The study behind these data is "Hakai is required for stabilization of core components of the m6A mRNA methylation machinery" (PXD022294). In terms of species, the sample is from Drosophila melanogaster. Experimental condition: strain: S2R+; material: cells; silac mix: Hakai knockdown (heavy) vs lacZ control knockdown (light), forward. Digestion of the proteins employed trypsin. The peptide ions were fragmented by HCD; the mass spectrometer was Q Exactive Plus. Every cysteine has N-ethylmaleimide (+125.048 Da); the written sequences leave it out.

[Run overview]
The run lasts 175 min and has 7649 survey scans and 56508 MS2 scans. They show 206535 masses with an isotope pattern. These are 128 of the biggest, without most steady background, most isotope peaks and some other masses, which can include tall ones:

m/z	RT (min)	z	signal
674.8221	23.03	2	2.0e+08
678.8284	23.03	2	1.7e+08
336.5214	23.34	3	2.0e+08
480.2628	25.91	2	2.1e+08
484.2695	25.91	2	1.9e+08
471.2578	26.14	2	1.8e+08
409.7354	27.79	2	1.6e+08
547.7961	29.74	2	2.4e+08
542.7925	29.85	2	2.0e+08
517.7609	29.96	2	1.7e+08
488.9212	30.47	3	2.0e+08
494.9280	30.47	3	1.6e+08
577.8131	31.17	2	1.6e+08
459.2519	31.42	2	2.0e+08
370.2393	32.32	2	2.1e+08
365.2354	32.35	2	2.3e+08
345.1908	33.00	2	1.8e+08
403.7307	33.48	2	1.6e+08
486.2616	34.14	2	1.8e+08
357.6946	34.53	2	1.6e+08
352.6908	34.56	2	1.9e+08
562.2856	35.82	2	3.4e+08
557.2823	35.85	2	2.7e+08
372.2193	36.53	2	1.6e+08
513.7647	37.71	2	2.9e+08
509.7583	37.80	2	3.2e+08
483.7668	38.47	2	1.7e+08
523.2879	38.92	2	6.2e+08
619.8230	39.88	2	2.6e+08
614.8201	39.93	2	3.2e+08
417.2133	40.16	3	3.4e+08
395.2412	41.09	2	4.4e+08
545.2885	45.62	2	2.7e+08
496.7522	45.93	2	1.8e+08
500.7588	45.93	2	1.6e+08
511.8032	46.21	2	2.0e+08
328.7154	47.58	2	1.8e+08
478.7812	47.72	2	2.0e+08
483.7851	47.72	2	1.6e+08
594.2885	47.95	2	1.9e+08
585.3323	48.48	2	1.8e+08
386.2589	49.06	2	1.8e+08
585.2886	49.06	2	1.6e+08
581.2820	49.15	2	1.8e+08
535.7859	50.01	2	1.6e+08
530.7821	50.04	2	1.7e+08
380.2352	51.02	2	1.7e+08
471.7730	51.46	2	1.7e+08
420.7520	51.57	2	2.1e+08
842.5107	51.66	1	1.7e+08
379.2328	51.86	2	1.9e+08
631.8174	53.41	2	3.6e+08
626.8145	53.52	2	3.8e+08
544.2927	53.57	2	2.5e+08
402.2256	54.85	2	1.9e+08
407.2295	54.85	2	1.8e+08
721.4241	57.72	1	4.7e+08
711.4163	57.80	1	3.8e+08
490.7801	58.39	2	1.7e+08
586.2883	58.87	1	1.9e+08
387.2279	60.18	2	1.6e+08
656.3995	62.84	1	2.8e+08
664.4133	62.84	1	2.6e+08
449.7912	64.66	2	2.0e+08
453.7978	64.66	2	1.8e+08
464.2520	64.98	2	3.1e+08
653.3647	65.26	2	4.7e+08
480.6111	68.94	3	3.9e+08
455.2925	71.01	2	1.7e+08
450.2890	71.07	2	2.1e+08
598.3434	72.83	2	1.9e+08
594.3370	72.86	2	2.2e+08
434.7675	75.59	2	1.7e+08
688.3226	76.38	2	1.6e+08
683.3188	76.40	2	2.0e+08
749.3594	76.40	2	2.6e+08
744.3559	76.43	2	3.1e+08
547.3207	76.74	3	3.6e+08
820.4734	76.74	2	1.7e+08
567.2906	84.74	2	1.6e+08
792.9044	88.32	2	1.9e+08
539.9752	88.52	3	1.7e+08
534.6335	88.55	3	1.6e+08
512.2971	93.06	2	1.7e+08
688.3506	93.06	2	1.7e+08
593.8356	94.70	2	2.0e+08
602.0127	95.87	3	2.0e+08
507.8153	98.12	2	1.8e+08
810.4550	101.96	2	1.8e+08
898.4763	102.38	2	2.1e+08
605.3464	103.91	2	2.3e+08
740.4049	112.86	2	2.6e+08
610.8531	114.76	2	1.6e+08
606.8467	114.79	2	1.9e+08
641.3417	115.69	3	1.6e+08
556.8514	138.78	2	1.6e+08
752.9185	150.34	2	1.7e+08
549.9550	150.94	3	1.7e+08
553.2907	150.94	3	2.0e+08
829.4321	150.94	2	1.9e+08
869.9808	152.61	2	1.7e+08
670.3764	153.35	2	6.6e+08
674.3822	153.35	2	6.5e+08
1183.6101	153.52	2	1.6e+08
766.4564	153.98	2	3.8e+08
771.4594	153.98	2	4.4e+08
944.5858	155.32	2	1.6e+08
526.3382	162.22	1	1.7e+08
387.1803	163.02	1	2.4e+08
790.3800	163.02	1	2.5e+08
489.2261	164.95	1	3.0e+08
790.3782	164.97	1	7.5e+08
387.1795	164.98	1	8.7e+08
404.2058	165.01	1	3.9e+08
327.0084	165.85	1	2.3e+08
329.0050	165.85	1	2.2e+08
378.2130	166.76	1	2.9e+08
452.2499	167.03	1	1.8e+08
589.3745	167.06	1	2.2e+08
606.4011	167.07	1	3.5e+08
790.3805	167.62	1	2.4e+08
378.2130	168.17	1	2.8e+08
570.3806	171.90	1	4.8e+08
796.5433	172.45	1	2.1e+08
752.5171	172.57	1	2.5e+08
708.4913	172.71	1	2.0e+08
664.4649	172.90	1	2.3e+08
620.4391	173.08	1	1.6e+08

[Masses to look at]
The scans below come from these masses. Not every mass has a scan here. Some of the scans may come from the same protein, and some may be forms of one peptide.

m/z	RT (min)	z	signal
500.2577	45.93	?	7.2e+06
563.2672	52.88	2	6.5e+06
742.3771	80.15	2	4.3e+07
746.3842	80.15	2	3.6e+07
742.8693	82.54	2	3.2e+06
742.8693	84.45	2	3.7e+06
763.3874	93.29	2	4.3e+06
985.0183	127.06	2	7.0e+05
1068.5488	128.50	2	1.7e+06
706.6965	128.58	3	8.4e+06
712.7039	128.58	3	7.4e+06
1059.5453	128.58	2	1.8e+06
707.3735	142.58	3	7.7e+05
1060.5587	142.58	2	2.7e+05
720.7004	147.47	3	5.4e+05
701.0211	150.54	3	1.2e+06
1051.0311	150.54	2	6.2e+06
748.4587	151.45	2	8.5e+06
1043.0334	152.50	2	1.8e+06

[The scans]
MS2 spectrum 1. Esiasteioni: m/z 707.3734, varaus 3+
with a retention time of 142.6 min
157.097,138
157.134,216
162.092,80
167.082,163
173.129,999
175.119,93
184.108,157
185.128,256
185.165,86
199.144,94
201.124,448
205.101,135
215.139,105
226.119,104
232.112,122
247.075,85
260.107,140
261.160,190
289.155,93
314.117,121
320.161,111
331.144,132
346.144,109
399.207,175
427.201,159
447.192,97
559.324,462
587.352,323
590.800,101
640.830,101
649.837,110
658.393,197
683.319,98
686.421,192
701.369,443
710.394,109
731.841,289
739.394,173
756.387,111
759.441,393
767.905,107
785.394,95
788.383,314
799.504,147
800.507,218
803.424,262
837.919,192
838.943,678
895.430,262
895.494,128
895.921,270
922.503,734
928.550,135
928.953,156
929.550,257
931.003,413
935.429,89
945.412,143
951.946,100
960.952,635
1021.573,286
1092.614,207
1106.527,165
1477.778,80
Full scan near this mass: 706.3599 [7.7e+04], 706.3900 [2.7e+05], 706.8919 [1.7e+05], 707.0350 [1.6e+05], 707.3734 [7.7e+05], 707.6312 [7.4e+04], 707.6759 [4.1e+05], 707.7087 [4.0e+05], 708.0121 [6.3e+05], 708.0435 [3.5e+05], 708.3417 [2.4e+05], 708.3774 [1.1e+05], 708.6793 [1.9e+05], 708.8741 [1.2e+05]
What each peak is:
  185.128 y_1+ +R[Label:13C(6)15N(4)]
  559.324 y_5+
  658.393 y_6+ +V
  759.441 y_7+ +T
  922.503 y_8+ +Y
  1021.573 y_9+ +V
  710.394 y_12++ +FDK[Label:13C(6)15N(2)]
  767.905 y_13++ +D
  803.424 y_14++ +A
  838.943 y_15++ +A
  931.003 y_17++ +AI
  260.107 b_2+ +QM
  331.144 b_3+ +A
  314.117 b_3-NH3+
  427.201 b_4-NH3+
  683.319 b_7-H2O+
  945.412 b_9-H2O+
  590.800 b_11-H2O++
  232.112 a_2+
  701.369 prec-H2O+++
Likeliest peptide: QMAIAADFDK[Label:13C(6)15N(2)]VYTVGAVFR[Label:13C(6)15N(4)]
Chance of being right: 0.99

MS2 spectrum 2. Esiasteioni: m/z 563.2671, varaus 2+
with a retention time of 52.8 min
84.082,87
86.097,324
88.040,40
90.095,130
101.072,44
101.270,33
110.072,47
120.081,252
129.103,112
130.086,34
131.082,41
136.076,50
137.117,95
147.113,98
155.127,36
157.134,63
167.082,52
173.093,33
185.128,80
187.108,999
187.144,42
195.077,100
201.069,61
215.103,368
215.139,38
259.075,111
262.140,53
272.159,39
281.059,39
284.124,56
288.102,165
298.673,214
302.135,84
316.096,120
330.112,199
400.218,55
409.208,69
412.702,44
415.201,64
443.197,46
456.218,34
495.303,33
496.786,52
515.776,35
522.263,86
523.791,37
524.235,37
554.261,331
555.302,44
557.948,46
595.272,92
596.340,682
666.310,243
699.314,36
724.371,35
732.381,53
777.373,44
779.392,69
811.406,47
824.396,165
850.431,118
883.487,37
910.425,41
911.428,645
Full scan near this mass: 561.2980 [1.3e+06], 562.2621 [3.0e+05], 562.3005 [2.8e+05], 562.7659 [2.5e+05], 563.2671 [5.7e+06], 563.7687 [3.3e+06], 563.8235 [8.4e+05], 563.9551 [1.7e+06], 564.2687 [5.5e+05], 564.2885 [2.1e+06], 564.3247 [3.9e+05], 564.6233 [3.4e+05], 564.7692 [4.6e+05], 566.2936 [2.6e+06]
What each peak is:
  147.113 y_1+ +K
  262.140 y_2+ +D
  409.208 y_3+ +F
  524.235 y_4+ +D
  595.272 y_5+ +A
  666.310 y_6+ +A
  779.392 y_7+ +I
  850.431 y_8+ +A
  129.103 y_1-H2O+
  130.086 y_1-NH3+
  259.075 b_2-NH3+
  330.112 b_3-NH3+
  443.197 b_4-NH3+
  699.314 b_7-H2O+
  101.072 a_1+
  554.261 prec-H2O++
  84.082 immonium K-NH3
  86.097 immonium L/I
  88.040 immonium D
  120.081 immonium F
Likeliest peptide: QM[Oxidation]AIAADFDK
Chance of being right: 0.99

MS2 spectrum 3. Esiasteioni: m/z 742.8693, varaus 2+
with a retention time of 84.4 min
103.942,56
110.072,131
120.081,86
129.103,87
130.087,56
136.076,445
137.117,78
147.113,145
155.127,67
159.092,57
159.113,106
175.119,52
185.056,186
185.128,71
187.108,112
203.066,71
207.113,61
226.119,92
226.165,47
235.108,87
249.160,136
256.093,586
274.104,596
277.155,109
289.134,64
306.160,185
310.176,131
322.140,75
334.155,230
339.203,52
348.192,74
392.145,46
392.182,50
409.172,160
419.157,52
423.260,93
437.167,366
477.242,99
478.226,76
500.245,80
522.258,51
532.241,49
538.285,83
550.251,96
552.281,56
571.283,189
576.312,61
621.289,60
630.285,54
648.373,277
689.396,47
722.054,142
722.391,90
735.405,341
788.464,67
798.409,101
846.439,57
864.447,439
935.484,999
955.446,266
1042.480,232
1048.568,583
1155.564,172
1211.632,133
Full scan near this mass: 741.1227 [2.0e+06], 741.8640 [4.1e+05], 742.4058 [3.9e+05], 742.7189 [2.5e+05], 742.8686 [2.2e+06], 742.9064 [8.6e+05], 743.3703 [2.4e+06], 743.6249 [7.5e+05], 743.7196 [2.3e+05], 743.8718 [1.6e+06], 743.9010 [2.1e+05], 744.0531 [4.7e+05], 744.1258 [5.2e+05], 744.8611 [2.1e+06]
What each peak is:
  147.113 y_1+ +K
  310.176 y_2+ +Y
  423.260 y_3+ +L
  648.373 y_5+ +PQ
  735.405 y_6+ +S
  864.447 y_7+ +Q[Deamidated]
  935.484 y_8+ +A
  1048.568 y_9+ +L
  1211.632 y_10+ +Y
  203.066 b_2+ +DS
  274.104 b_3+ +A
  437.167 b_4+ +Y
  550.251 b_5+ +L
  621.289 b_6+ +A
  129.103 y_1-H2O+
  130.087 y_1-NH3+
  846.439 y_7-H2O+
  185.056 b_2-H2O+
  256.093 b_3-H2O+
  419.157 b_4-H2O+
  532.241 b_5-H2O+
  409.172 a_4+
  522.258 a_5+
  185.128 int. LA
  207.113 int. AY-CO
  226.119 int. PQ
  235.108 int. AY
  249.160 int. YL-CO
  277.155 int. YL
  322.140 int. SAY
  339.203 int. PQL
  348.192 int. AYL
  136.076 immonium Y
Likeliest peptide: DSAYLAQ[Deamidated]SPQLYK
Chance of being right: 0.99

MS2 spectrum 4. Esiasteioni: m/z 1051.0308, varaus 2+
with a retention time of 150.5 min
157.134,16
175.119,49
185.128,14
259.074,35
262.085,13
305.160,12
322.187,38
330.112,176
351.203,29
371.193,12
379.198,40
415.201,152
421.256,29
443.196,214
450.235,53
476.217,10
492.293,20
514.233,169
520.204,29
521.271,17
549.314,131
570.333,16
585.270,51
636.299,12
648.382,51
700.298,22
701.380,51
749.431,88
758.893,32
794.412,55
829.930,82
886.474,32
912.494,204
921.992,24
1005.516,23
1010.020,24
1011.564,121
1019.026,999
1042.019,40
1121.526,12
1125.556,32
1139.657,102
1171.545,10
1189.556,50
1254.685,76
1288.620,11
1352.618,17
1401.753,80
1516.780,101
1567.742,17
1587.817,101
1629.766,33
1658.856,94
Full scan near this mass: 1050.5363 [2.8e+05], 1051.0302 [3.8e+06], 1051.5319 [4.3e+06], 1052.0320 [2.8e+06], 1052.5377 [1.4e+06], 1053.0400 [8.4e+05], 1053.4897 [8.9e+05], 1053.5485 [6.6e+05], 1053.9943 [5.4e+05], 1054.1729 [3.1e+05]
What each peak is:
  175.119 y_1+ +R
  322.187 y_2+ +F
  421.256 y_3+ +V
  492.293 y_4+ +A
  549.314 y_5+ +G
  648.382 y_6+ +V
  749.431 y_7+ +T
  912.494 y_8+ +Y
  1011.564 y_9+ +V
  1139.657 y_10+ +K
  570.333 y_10++
  1254.685 y_11+ +D
  1401.753 y_12+ +F
  701.380 y_12++
  1516.780 y_13+ +D
  758.893 y_13++
  1587.817 y_14+ +A
  794.412 y_14++
  1658.856 y_15+ +A
  829.930 y_15++
  886.474 y_16++ +I
  921.992 y_17++ +A
  259.074 b_2+ +[Gln->pyro-Glu]-QM[Oxidation]
  330.112 b_3+ +A
  443.196 b_4+ +I
  514.233 b_5+ +A
  585.270 b_6+ +A
  700.298 b_7+ +D
  1189.556 b_11+
  1352.618 b_12+ +Y
  305.160 y_2-NH3+
  379.198 b_4-CH4SO+
  450.235 b_5-CH4SO+
  521.271 b_6-CH4SO+
  636.299 b_7-CH4SO+
  1125.556 b_11-CH4SO+
  1171.545 b_11-H2O+
  1288.620 b_12-CH4SO+
  415.201 a_4+
  1019.026 prec-CH4SO++
  1042.019 prec-H2O++
  157.134 int. AI-CO
  185.128 int. AI
  371.193 int. IAAD
Likeliest peptide: [Gln->pyro-Glu]-QM[Oxidation]AIAADFDKVYTVGAVFR
Chance of being right: 0.99

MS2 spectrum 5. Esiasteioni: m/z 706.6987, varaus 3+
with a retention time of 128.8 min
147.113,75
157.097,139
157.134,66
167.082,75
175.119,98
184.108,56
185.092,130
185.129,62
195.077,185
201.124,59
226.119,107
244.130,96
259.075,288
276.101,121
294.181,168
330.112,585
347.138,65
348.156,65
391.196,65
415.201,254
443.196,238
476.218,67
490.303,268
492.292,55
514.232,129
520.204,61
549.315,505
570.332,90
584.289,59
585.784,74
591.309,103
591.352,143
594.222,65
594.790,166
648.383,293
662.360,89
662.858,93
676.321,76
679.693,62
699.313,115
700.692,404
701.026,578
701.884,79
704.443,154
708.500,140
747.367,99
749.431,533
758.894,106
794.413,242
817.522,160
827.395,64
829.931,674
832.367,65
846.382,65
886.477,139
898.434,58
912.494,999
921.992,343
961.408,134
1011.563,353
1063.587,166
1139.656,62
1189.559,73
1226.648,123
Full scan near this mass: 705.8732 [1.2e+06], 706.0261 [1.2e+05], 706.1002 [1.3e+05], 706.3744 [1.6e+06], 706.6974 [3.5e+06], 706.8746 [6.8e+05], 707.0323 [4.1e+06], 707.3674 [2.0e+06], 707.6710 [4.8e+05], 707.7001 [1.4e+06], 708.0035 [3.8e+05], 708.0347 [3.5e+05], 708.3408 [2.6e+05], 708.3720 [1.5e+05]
Relative to scan 4, this peptide measures about 17.03 Da heavier. Recurring here: that scan's y_9+, y_10+, y_10++, y_13++, y_14++, y_15++, y_16++ and y_17++. Moved by the same mass: scan 4's b_2+ to 276.101, b_3+ to 347.138.
What each peak is:
  175.119 y_1+ +R
  492.292 y_4+ +AVF
  549.315 y_5+ +G
  648.383 y_6+ +V
  749.431 y_7+ +T
  912.494 y_8+ +Y
  1011.563 y_9+ +V
  1139.656 y_10+ +K
  570.332 y_10++
  758.894 y_13++ +DFD
  794.413 y_14++ +A
  829.931 y_15++ +A
  886.477 y_16++ +I
  921.992 y_17++ +A
  276.101 b_2+ +QM[Oxidation]
  347.138 b_3+ +A
  259.075 b_2-NH3+
  330.112 b_3-NH3+
  443.196 b_4-NH3+
  514.232 b_5-NH3+
  584.289 b_6-H2O+
  699.313 b_7-H2O+
  846.382 b_8-H2O+
  961.408 b_9-H2O+
  1189.559 b_11-NH3+
  594.790 b_11-H2O++
  676.321 b_12-H2O++
  700.692 prec-H2O+++
  701.026 prec-NH3+++
  157.097 int. VG
  157.134 int. AI-CO
  185.129 int. AI
  201.124 int. TV
  244.130 int. DK
  391.196 int. FDK
Likeliest peptide: QM[Oxidation]AIAADFDKVYTVGAVFR
Chance of being right: 0.99

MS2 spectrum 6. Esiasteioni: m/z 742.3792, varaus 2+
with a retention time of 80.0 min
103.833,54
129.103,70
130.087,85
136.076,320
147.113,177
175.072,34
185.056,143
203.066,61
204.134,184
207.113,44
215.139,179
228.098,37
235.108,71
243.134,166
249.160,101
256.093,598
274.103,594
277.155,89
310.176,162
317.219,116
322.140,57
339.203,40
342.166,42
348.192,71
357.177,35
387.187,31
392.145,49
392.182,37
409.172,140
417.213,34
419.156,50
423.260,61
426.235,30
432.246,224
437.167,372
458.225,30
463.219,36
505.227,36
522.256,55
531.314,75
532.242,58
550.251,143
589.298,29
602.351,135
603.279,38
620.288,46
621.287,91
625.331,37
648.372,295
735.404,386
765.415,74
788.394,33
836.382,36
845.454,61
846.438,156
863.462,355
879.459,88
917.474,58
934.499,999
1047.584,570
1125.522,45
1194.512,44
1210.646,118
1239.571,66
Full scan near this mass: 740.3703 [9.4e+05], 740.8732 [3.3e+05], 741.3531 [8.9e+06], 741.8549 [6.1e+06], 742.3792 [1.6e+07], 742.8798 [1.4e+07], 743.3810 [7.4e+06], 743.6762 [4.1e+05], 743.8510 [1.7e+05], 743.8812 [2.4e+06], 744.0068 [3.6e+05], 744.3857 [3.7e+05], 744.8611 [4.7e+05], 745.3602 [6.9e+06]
Against scan 3, the neutral mass is about 0.98 Da lighter. Recurring here: that scan's b_4+, b_5+, b_6+, y_1+, y_2+, y_3+, y_5+ and y_6+. Shifted by that mass: that scan's y_7+ to 863.462, y_8+ to 934.499, y_9+ to 1047.584, y_10+ to 1210.646.
What each peak is:
  147.113 y_1+ +K
  310.176 y_2+ +Y
  423.260 y_3+ +L
  648.372 y_5+ +PQ
  735.404 y_6+ +S
  863.462 y_7+ +Q
  934.499 y_8+ +A
  1047.584 y_9+ +L
  1210.646 y_10+ +Y
  203.066 b_2+ +DS
  274.103 b_3+ +A
  437.167 b_4+ +Y
  550.251 b_5+ +L
  621.287 b_6+ +A
  836.382 b_8+ +QS
  129.103 y_1-H2O+
  130.087 y_1-NH3+
  845.454 y_7-H2O+
  846.438 y_7-NH3+
  917.474 y_8-NH3+
  185.056 b_2-H2O+
  256.093 b_3-H2O+
  419.156 b_4-H2O+
  532.242 b_5-H2O+
  603.279 b_6-H2O+
  175.072 a_2+
  409.172 a_4+
  522.256 a_5+
  207.113 int. AY-CO
  235.108 int. AY
  249.160 int. YL-CO
  277.155 int. YL
  322.140 int. SAY
  339.203 int. PQL
  348.192 int. AYL
  426.235 int. SPQL
  136.076 immonium Y
Likeliest peptide: DSAYLAQSPQLYK
Chance of being right: 0.99

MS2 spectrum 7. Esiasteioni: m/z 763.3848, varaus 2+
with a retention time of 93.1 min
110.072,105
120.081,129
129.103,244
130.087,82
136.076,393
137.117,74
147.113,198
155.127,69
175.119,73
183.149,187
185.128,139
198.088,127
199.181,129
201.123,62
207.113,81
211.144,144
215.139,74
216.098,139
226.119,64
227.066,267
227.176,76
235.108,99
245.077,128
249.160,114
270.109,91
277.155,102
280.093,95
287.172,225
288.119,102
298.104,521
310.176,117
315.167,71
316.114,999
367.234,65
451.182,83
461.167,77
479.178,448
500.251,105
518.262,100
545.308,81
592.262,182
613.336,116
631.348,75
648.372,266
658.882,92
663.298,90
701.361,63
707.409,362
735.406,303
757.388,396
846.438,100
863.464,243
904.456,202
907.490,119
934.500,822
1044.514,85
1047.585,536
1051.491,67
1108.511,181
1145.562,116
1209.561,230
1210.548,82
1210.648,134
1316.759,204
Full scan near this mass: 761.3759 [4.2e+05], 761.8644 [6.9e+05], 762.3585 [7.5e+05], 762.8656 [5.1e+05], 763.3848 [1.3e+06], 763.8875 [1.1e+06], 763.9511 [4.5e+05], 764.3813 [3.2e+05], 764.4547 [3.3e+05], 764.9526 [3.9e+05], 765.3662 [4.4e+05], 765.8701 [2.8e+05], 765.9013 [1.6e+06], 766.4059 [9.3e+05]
Compared with scan 6, the neutral mass is about 42.01 Da heavier. Recurring here: that scan's y_1+, y_2+, y_5+, y_6+, y_7+, y_8+, y_9+ and y_10+. Shifted by that mass: scan 6's b_2+ to 245.077, b_3+ to 316.114, b_4+ to 479.178, b_5+ to 592.262, b_6+ to 663.298.
What each peak is:
  147.113 y_1+ +K
  310.176 y_2+ +Y
  648.372 y_5+ +PQL
  735.406 y_6+ +S
  863.464 y_7+ +Q
  934.500 y_8+ +A
  1047.585 y_9+ +L
  1210.648 y_10+ +Y
  245.077 b_2+ +[Acetyl]-DS
  316.114 b_3+ +A
  479.178 b_4+ +Y
  592.262 b_5+ +L
  663.298 b_6+ +A
  129.103 y_1-H2O+
  130.087 y_1-NH3+
  631.348 y_5-NH3+
  846.438 y_7-NH3+
  227.066 b_2-H2O+
  298.104 b_3-H2O+
  461.167 b_4-H2O+
  288.119 a_3+
  451.182 a_4+
  185.128 int. LA
  198.088 int. QS-H2O
  207.113 int. AY-CO
  216.098 int. QS
  226.119 int. PQ
  235.108 int. AY
  249.160 int. YL-CO
  277.155 int. YL
  136.076 immonium Y
Likeliest peptide: [Acetyl]-DSAYLAQSPQLYK
Chance of being right: 0.80
Close rivals: another sequence or form (confidence 0.20)

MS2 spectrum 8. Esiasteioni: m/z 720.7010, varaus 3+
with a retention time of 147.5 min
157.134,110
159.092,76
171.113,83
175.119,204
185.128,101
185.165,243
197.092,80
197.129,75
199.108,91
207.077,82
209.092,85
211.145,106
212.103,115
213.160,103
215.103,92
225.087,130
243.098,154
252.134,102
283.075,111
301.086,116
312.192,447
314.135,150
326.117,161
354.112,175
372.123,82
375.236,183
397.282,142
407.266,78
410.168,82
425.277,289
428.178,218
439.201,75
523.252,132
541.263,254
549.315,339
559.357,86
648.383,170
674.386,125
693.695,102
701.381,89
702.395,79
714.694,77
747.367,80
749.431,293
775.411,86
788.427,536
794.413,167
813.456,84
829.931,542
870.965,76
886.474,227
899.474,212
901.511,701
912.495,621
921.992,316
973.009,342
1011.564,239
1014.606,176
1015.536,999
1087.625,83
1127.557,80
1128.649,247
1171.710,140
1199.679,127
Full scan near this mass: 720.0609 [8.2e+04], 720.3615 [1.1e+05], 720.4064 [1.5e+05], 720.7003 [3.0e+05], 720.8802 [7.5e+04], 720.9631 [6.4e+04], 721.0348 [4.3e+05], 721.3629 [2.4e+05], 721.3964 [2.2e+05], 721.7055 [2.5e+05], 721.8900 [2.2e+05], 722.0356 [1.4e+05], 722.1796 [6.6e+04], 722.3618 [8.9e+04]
Against scan 5, this peptide measures about 42.01 Da heavier. The peaks in common include that scan's y_6+, y_7+, y_8+, y_9+, y_14++, y_15++, y_16++ and y_17++.
What each peak is:
  175.119 y_1+ +R
  549.315 y_5+
  648.383 y_6+ +V
  749.431 y_7+ +T
  912.495 y_8+ +Y
  1011.564 y_9+ +V
  701.381 y_12++ +FDK
  794.413 y_14++ +AD
  829.931 y_15++ +A
  886.474 y_16++ +I
  921.992 y_17++ +A
  301.086 b_2-NH3+
  372.123 b_3-NH3+
  714.694 prec-H2O+++
Likeliest peptide: [Acetyl]-QM[Oxidation]AIAADFDKVYTVGAVFR
Chance of being right: 0.70
Close rivals: another sequence or form (confidence 0.30)

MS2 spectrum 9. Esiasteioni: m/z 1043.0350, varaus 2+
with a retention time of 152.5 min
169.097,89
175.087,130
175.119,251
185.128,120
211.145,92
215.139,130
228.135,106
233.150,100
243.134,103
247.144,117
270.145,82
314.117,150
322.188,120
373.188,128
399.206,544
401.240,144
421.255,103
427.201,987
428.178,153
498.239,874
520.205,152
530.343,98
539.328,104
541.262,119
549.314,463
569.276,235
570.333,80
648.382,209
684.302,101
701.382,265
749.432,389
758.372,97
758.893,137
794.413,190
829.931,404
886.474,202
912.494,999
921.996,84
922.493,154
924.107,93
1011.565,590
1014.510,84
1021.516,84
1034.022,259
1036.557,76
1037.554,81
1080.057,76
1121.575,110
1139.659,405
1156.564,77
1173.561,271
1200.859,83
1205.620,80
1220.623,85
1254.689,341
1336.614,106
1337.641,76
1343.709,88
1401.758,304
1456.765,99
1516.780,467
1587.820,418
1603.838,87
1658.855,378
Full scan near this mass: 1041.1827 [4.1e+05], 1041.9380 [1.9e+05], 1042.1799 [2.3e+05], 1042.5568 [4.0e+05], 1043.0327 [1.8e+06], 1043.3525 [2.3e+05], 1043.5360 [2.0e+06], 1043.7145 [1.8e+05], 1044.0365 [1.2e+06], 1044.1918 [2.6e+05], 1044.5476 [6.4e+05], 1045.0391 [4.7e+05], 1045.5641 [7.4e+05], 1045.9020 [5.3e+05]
Relative to scan 4, the neutral mass is about 15.99 Da lighter. Recurring here: scan 4's y_13+, y_13++, y_14+, y_14++, y_15+, y_15++, y_16++ and y_17++. Moved by the same mass: scan 4's b_3+ to 314.117, b_4+ to 427.201, b_5+ to 498.239, b_6+ to 569.276, b_7+ to 684.302.
What each peak is:
  175.119 y_1+ +R
  322.188 y_2+ +F
  421.255 y_3+ +V
  549.314 y_5+ +GA
  648.382 y_6+ +V
  749.432 y_7+ +T
  912.494 y_8+ +Y
  1011.565 y_9+ +V
  1139.659 y_10+ +K
  570.333 y_10++
  1254.689 y_11+ +D
  1401.758 y_12+ +F
  701.382 y_12++
  1516.780 y_13+ +D
  758.893 y_13++
  1587.820 y_14+ +A
  794.413 y_14++
  1658.855 y_15+ +A
  829.931 y_15++
  886.474 y_16++ +I
  921.996 y_17++ +A
  314.117 b_3+ +[Gln->pyro-Glu]-QMA
  427.201 b_4+ +I
  498.239 b_5+ +A
  569.276 b_6+ +A
  684.302 b_7+ +D
  1173.561 b_11+
  1336.614 b_12+ +Y
  399.206 a_4+
  1034.022 prec-H2O++
  185.128 int. AI
  228.135 int. VGA
  247.144 int. VF
  922.493 y_17++ isotope
Likeliest peptide: [Gln->pyro-Glu]-QMAIAADFDKVYTVGAVFR
Chance of being right: 0.99

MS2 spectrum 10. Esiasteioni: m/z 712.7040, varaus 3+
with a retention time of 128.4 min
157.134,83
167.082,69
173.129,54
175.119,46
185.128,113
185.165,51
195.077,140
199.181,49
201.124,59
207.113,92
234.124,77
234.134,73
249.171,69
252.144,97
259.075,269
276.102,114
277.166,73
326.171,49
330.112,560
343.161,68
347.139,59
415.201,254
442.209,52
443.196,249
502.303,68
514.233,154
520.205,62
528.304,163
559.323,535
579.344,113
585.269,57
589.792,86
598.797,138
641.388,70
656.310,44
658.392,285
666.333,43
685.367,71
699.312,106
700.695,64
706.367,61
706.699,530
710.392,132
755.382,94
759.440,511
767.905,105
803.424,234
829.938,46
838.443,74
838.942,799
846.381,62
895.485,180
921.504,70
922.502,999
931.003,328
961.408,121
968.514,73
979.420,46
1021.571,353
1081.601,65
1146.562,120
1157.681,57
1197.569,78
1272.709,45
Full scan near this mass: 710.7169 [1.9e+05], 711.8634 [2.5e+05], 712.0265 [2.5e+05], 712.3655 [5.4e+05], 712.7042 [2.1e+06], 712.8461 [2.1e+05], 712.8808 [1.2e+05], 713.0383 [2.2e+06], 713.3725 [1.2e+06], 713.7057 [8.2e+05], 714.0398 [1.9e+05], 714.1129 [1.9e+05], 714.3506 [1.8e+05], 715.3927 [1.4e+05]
Against scan 1, this peptide measures about 15.99 Da heavier. Shared peaks include scan 1's y_7+, y_8+, y_9+, y_12++, y_13++, y_14++, y_15++ and y_17++. Moved by the same mass: scan 1's b_2+ to 276.102, b_3+ to 347.139.
What each peak is:
  185.128 y_1+ +R[Label:13C(6)15N(4)]
  502.303 y_4+ +AVF
  559.323 y_5+ +G
  658.392 y_6+ +V
  759.440 y_7+ +T
  922.502 y_8+ +Y
  1021.571 y_9+ +V
  1157.681 y_10+ +K[Label:13C(6)15N(2)]
  579.344 y_10++
  1272.709 y_11+ +D
  710.392 y_12++ +F
  767.905 y_13++ +D
  803.424 y_14++ +A
  838.942 y_15++ +A
  895.485 y_16++ +I
  931.003 y_17++ +A
  276.102 b_2+ +QM[Oxidation]
  347.139 b_3+ +A
  979.420 b_9+
  829.938 y_15-H2O++
  259.075 b_2-NH3+
  330.112 b_3-NH3+
  442.209 b_4-H2O+
  443.196 b_4-NH3+
  514.233 b_5-NH3+
  585.269 b_6-NH3+
  699.312 b_7-H2O+
  846.381 b_8-H2O+
  961.408 b_9-H2O+
  1197.569 b_11-NH3+
  598.797 b_11-H2O++
  706.699 prec-H2O+++
  173.129 int. TV-CO
  201.124 int. TV
  252.144 int. DK[Label:13C(6)15N(2)]
Likeliest peptide: QM[Oxidation]AIAADFDK[Label:13C(6)15N(2)]VYTVGAVFR[Label:13C(6)15N(4)]
Chance of being right: 0.99

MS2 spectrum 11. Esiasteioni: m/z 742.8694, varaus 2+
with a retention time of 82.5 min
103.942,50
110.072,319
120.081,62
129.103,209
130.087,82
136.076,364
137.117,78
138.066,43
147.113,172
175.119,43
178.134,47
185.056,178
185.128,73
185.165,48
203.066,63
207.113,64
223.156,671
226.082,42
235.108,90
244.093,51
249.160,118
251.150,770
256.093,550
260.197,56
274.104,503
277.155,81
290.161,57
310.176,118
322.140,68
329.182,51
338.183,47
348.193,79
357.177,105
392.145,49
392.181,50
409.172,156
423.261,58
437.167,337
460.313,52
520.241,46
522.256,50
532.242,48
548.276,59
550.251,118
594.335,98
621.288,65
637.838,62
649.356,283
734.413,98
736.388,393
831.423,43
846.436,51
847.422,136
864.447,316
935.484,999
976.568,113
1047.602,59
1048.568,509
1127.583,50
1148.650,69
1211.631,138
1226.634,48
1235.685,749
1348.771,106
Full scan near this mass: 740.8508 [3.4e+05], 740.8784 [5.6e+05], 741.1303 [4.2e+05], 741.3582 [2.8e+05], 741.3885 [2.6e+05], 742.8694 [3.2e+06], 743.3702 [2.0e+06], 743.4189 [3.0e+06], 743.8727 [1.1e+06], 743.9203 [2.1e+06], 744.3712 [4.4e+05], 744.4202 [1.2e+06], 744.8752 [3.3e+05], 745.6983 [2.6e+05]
Same precursor as scan 3, but 2 min earlier. A modification may sit on another residue here, which would move the fragments between the two sites. Recurring here: scan 3's b_6+, y_1+, y_2+, y_3+, y_7+, y_8+, y_9+ and y_10+.
What each peak is:
  147.113 y_1+ +K
  310.176 y_2+ +Y
  423.261 y_3+ +L
  649.356 y_5+ +PQ[Deamidated]
  736.388 y_6+ +S
  864.447 y_7+ +Q
  935.484 y_8+ +A
  1048.568 y_9+ +L
  1211.631 y_10+ +Y
  203.066 b_2+ +DS
  274.104 b_3+ +A
  437.167 b_4+ +Y
  550.251 b_5+ +L
  621.288 b_6+ +A
  129.103 y_1-H2O+
  130.087 y_1-NH3+
  846.436 y_7-H2O+
  847.422 y_7-NH3+
  185.056 b_2-H2O+
  256.093 b_3-H2O+
  532.242 b_5-H2O+
  409.172 a_4+
  522.256 a_5+
  185.128 int. LA
  207.113 int. AY-CO
  235.108 int. AY
  249.160 int. YL-CO
  277.155 int. YL
  322.140 int. SAY
  348.193 int. AYL
  136.076 immonium Y
Likeliest peptide: DSAYLAQSPQ[Deamidated]LYK
Chance of being right: 0.98

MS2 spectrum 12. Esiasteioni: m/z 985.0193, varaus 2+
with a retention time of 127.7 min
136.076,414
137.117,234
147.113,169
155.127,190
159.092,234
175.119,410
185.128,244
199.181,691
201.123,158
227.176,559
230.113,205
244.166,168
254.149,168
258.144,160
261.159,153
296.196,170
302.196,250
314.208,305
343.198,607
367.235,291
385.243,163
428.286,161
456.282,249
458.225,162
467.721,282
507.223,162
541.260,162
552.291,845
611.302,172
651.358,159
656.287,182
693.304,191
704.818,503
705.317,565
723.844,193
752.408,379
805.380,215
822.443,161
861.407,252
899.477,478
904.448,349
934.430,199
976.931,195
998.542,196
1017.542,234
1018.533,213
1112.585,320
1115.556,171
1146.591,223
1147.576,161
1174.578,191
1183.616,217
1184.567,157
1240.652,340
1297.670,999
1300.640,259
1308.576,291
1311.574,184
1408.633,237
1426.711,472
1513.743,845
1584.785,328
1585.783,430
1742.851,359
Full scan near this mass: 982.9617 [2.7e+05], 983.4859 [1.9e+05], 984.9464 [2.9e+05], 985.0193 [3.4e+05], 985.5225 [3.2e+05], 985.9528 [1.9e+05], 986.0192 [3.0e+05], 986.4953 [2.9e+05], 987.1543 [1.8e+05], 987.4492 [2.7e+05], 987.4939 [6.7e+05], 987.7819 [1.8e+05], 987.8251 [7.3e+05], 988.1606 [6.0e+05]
What each peak is:
  155.127 y_1+ +K[Label:13C(6)15N(2)]
  302.196 y_2+ +F
  552.291 y_4+ +SY
  651.358 y_5+ +V
  752.408 y_6+ +T
  899.477 y_7+ +F
  998.542 y_8+ +V
  1112.585 y_9+ +N
  1183.616 y_10+ +A
  1240.652 y_11+ +G
  1297.670 y_12+ +G
  1426.711 y_13+ +E
  1513.743 y_14+ +S
  1584.785 y_15+ +A
  1742.851 y_17+ +SA
  227.176 b_2+ +II
  314.208 b_3+ +S
  385.243 b_4+ +A
  456.282 b_5+ +A
  137.117 y_1-H2O+
  296.196 b_3-H2O+
  367.235 b_4-H2O+
  199.181 a_2+
  428.286 a_5+
  201.123 int. IS
  230.113 int. SAA
  343.198 int. ISAA
  136.076 immonium Y
  1585.783 y_15+ isotope
Likeliest peptide: IISAASEGGANVFTVSYFK[Label:13C(6)15N(2)]
Chance of being right: 0.90

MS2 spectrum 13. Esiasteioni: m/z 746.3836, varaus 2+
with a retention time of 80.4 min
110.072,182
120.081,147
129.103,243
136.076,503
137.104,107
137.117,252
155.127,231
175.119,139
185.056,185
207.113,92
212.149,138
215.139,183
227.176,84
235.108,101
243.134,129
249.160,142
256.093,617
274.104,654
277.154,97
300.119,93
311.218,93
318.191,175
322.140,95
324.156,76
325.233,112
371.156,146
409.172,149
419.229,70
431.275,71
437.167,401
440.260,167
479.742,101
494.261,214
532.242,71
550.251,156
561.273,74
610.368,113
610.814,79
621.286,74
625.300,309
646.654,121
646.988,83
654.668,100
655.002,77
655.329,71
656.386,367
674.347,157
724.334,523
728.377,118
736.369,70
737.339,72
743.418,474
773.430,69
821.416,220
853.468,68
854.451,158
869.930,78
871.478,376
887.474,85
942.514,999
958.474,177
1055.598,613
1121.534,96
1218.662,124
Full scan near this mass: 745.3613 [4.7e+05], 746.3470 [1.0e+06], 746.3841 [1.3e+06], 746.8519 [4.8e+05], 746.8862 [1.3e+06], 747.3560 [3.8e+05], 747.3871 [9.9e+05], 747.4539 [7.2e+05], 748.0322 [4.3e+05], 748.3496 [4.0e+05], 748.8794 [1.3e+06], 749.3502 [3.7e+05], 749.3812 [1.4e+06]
Compared with scan 6, the neutral mass is about 8.01 Da heavier. The peaks in common include that scan's b_3+, b_4+, b_5+ and b_6+. Moved by the same mass: that scan's y_1+ to 155.127, y_2+ to 318.191, y_3+ to 431.275, y_5+ to 656.386, y_6+ to 743.418.
What each peak is:
  155.127 y_1+ +K[Label:13C(6)15N(2)]
  318.191 y_2+ +Y
  431.275 y_3+ +L
  656.386 y_5+ +PQ
  743.418 y_6+ +S
  871.478 y_7+ +Q
  942.514 y_8+ +A
  1055.598 y_9+ +L
  1218.662 y_10+ +Y
  274.104 b_3+ +DSA
  437.167 b_4+ +Y
  550.251 b_5+ +L
  621.286 b_6+ +A
  137.117 y_1-H2O+
  853.468 y_7-H2O+
  854.451 y_7-NH3+
  185.056 b_2-H2O+
  256.093 b_3-H2O+
  532.242 b_5-H2O+
  409.172 a_4+
  207.113 int. AY-CO
  235.108 int. AY
  249.160 int. YL-CO
  277.154 int. YL
  322.140 int. SAY
  419.229 int. AYLA
  136.076 immonium Y
Likeliest peptide: DSAYLAQSPQLYK[Label:13C(6)15N(2)]
Chance of being right: 0.99

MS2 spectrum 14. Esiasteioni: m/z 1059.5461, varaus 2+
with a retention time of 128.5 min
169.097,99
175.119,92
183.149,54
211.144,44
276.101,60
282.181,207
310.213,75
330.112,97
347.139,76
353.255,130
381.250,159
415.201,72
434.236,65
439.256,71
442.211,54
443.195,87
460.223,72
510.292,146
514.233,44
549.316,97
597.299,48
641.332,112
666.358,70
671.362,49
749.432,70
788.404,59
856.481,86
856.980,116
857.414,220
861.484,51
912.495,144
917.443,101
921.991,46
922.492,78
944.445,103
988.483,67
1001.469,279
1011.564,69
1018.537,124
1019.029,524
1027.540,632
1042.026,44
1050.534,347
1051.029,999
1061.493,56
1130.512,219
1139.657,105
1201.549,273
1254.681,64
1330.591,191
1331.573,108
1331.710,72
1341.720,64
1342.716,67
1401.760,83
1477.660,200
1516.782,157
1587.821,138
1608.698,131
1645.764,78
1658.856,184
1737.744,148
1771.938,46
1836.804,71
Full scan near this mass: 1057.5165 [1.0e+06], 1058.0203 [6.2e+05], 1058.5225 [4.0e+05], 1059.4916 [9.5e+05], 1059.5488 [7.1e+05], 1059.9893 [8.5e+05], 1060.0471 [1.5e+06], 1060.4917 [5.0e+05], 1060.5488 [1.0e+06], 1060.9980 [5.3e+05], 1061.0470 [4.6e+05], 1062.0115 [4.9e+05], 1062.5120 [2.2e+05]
The same neutral mass as scan 5, at another charge and at about the same time. Recurring here: that scan's b_3+, y_1+, y_5+, y_7+, y_8+, y_9+, y_10+ and y_17++.
What each peak is:
  175.119 y_1+ +R
  549.316 y_5+
  749.432 y_7+ +TV
  912.495 y_8+ +Y
  1011.564 y_9+ +V
  1139.657 y_10+ +K
  1254.681 y_11+ +D
  1401.760 y_12+ +F
  1516.782 y_13+ +D
  1587.821 y_14+ +A
  1658.856 y_15+ +A
  1771.938 y_16+ +I
  921.991 y_17++ +A
  276.101 b_2+ +QM[Oxidation]
  347.139 b_3+ +A
  460.223 b_4+ +I
  330.112 b_3-NH3+
  442.211 b_4-H2O+
  443.195 b_4-NH3+
  514.233 b_5-NH3+
  1027.540 prec-CH4SO++
  1050.534 prec-H2O++
  1051.029 prec-NH3++
  922.492 y_17++ isotope
Likeliest peptide: QM[Oxidation]AIAADFDKVYTVGAVFR
Chance of being right: 0.99

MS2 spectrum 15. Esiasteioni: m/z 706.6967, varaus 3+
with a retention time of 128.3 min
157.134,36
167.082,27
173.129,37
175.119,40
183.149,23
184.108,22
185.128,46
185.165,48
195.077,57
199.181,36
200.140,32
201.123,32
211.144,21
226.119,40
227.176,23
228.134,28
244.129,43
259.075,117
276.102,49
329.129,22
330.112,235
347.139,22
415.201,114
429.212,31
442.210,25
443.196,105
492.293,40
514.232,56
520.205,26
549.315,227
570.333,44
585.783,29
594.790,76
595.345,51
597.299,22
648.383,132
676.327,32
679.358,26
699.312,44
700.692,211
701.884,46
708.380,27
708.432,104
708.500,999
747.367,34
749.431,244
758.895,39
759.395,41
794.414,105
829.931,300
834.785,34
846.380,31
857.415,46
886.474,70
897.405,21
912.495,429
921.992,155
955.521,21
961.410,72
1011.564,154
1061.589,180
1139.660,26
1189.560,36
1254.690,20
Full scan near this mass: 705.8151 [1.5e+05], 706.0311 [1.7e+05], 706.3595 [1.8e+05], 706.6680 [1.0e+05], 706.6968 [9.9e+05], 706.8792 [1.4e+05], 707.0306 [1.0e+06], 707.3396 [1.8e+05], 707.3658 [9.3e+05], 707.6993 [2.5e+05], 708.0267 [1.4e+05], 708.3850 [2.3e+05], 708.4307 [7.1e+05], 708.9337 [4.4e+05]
Same precursor as scan 5 and at about the same time. Recurring here: that scan's y_9+, y_10+, y_10++, y_13++, y_14++, y_15++, y_16++ and y_17++.
What each peak is:
  175.119 y_1+ +R
  492.293 y_4+ +AVF
  549.315 y_5+ +G
  648.383 y_6+ +V
  749.431 y_7+ +T
  912.495 y_8+ +Y
  1011.564 y_9+ +V
  1139.660 y_10+ +K
  570.333 y_10++
  1254.690 y_11+ +D
  758.895 y_13++ +DF
  794.414 y_14++ +A
  829.931 y_15++ +A
  886.474 y_16++ +I
  921.992 y_17++ +A
  276.102 b_2+ +QM[Oxidation]
  347.139 b_3+ +A
  259.075 b_2-NH3+
  329.129 b_3-H2O+
  330.112 b_3-NH3+
  442.210 b_4-H2O+
  443.196 b_4-NH3+
  514.232 b_5-NH3+
  699.312 b_7-H2O+
  846.380 b_8-H2O+
  961.410 b_9-H2O+
  1189.560 b_11-NH3+
  594.790 b_11-H2O++
  676.327 b_12-H2O++
  700.692 prec-H2O+++
  157.134 int. AI-CO
  173.129 int. TV-CO
  185.128 int. AI
  201.123 int. TV
  228.134 int. VGA
  244.129 int. DK
  759.395 y_13++ isotope
Likeliest peptide: QM[Oxidation]AIAADFDKVYTVGAVFR
Chance of being right: 0.99

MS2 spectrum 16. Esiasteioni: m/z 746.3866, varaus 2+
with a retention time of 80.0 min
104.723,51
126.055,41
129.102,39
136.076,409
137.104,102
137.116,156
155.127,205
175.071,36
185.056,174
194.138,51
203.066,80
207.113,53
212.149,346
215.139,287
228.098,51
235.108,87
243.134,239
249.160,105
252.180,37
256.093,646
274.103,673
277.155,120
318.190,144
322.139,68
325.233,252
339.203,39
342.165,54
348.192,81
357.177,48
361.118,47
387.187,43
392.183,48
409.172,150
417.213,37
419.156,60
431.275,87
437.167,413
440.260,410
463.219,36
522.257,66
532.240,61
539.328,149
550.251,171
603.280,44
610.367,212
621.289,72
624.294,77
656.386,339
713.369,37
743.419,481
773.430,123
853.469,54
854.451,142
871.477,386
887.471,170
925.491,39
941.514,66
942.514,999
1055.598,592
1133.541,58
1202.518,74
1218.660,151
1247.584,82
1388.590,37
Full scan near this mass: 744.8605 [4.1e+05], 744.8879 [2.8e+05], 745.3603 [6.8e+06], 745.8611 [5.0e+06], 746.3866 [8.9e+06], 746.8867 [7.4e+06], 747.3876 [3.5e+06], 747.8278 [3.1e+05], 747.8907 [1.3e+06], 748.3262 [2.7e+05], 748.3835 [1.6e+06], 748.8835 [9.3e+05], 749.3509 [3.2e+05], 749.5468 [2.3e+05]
Same precursor as scan 13 and at about the same time. The peaks in common include that scan's y_2+, y_3+, y_5+, y_6+, y_7+, y_8+, y_9+ and y_10+.
What each peak is:
  155.127 y_1+ +K[Label:13C(6)15N(2)]
  318.190 y_2+ +Y
  431.275 y_3+ +L
  656.386 y_5+ +PQ
  743.419 y_6+ +S
  871.477 y_7+ +Q
  942.514 y_8+ +A
  1055.598 y_9+ +L
  1218.660 y_10+ +Y
  203.066 b_2+ +DS
  274.103 b_3+ +A
  437.167 b_4+ +Y
  550.251 b_5+ +L
  621.289 b_6+ +A
  137.116 y_1-H2O+
  853.469 y_7-H2O+
  854.451 y_7-NH3+
  925.491 y_8-NH3+
  185.056 b_2-H2O+
  256.093 b_3-H2O+
  419.156 b_4-H2O+
  532.240 b_5-H2O+
  603.280 b_6-H2O+
  175.071 a_2+
  409.172 a_4+
  522.257 a_5+
  207.113 int. AY-CO
  235.108 int. AY
  249.160 int. YL-CO
  277.155 int. YL
  322.139 int. SAY
  339.203 int. PQL
  348.192 int. AYL
  136.076 immonium Y
Likeliest peptide: DSAYLAQSPQLYK[Label:13C(6)15N(2)]
Chance of being right: 0.99

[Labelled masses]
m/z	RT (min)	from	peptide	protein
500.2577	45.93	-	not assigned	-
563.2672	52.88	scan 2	QM[Oxidation]AIAADFDK	AspRS
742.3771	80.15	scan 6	DSAYLAQSPQLYK	AspRS
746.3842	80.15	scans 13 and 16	DSAYLAQSPQLYK[Label:13C(6)15N(2)]	AspRS
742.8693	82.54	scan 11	DSAYLAQSPQ[Deamidated]LYK	AspRS
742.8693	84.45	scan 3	DSAYLAQ[Deamidated]SPQLYK	AspRS
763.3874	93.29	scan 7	[Acetyl]-DSAYLAQSPQLYK (uncertain)	AspRS, if the peptide is right
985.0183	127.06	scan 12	IISAASEGGANVFTVSYFK[Label:13C(6)15N(2)]	AspRS
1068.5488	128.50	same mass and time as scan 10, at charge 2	QM[Oxidation]AIAADFDK[Label:13C(6)15N(2)]VYTVGAVFR[Label:13C(6)15N(4)]	AspRS
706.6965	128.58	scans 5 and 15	QM[Oxidation]AIAADFDKVYTVGAVFR	AspRS
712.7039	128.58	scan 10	QM[Oxidation]AIAADFDK[Label:13C(6)15N(2)]VYTVGAVFR[Label:13C(6)15N(4)]	AspRS
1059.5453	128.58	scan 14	QM[Oxidation]AIAADFDKVYTVGAVFR	AspRS
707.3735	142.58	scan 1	QMAIAADFDK[Label:13C(6)15N(2)]VYTVGAVFR[Label:13C(6)15N(4)]	AspRS
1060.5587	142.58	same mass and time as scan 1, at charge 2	QMAIAADFDK[Label:13C(6)15N(2)]VYTVGAVFR[Label:13C(6)15N(4)]	AspRS
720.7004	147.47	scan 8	[Acetyl]-QM[Oxidation]AIAADFDKVYTVGAVFR (uncertain)	AspRS, if the peptide is right
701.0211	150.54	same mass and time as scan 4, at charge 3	[Gln->pyro-Glu]-QM[Oxidation]AIAADFDKVYTVGAVFR	AspRS
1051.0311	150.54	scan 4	[Gln->pyro-Glu]-QM[Oxidation]AIAADFDKVYTVGAVFR	AspRS
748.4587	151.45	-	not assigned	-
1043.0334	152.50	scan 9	[Gln->pyro-Glu]-QMAIAADFDKVYTVGAVFR	AspRS

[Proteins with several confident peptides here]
- Scans 1, 2, 3, 4, 5, 6, 9, 10, 11, 12, 13, 14, 15 and 16: 4 peptides of Aspartate--tRNA ligase, cytoplasmic (AspRS, Q7K0E6). These scans cover residues 253-303 of its 531 residues. Scans 7 and 8 may belong here too.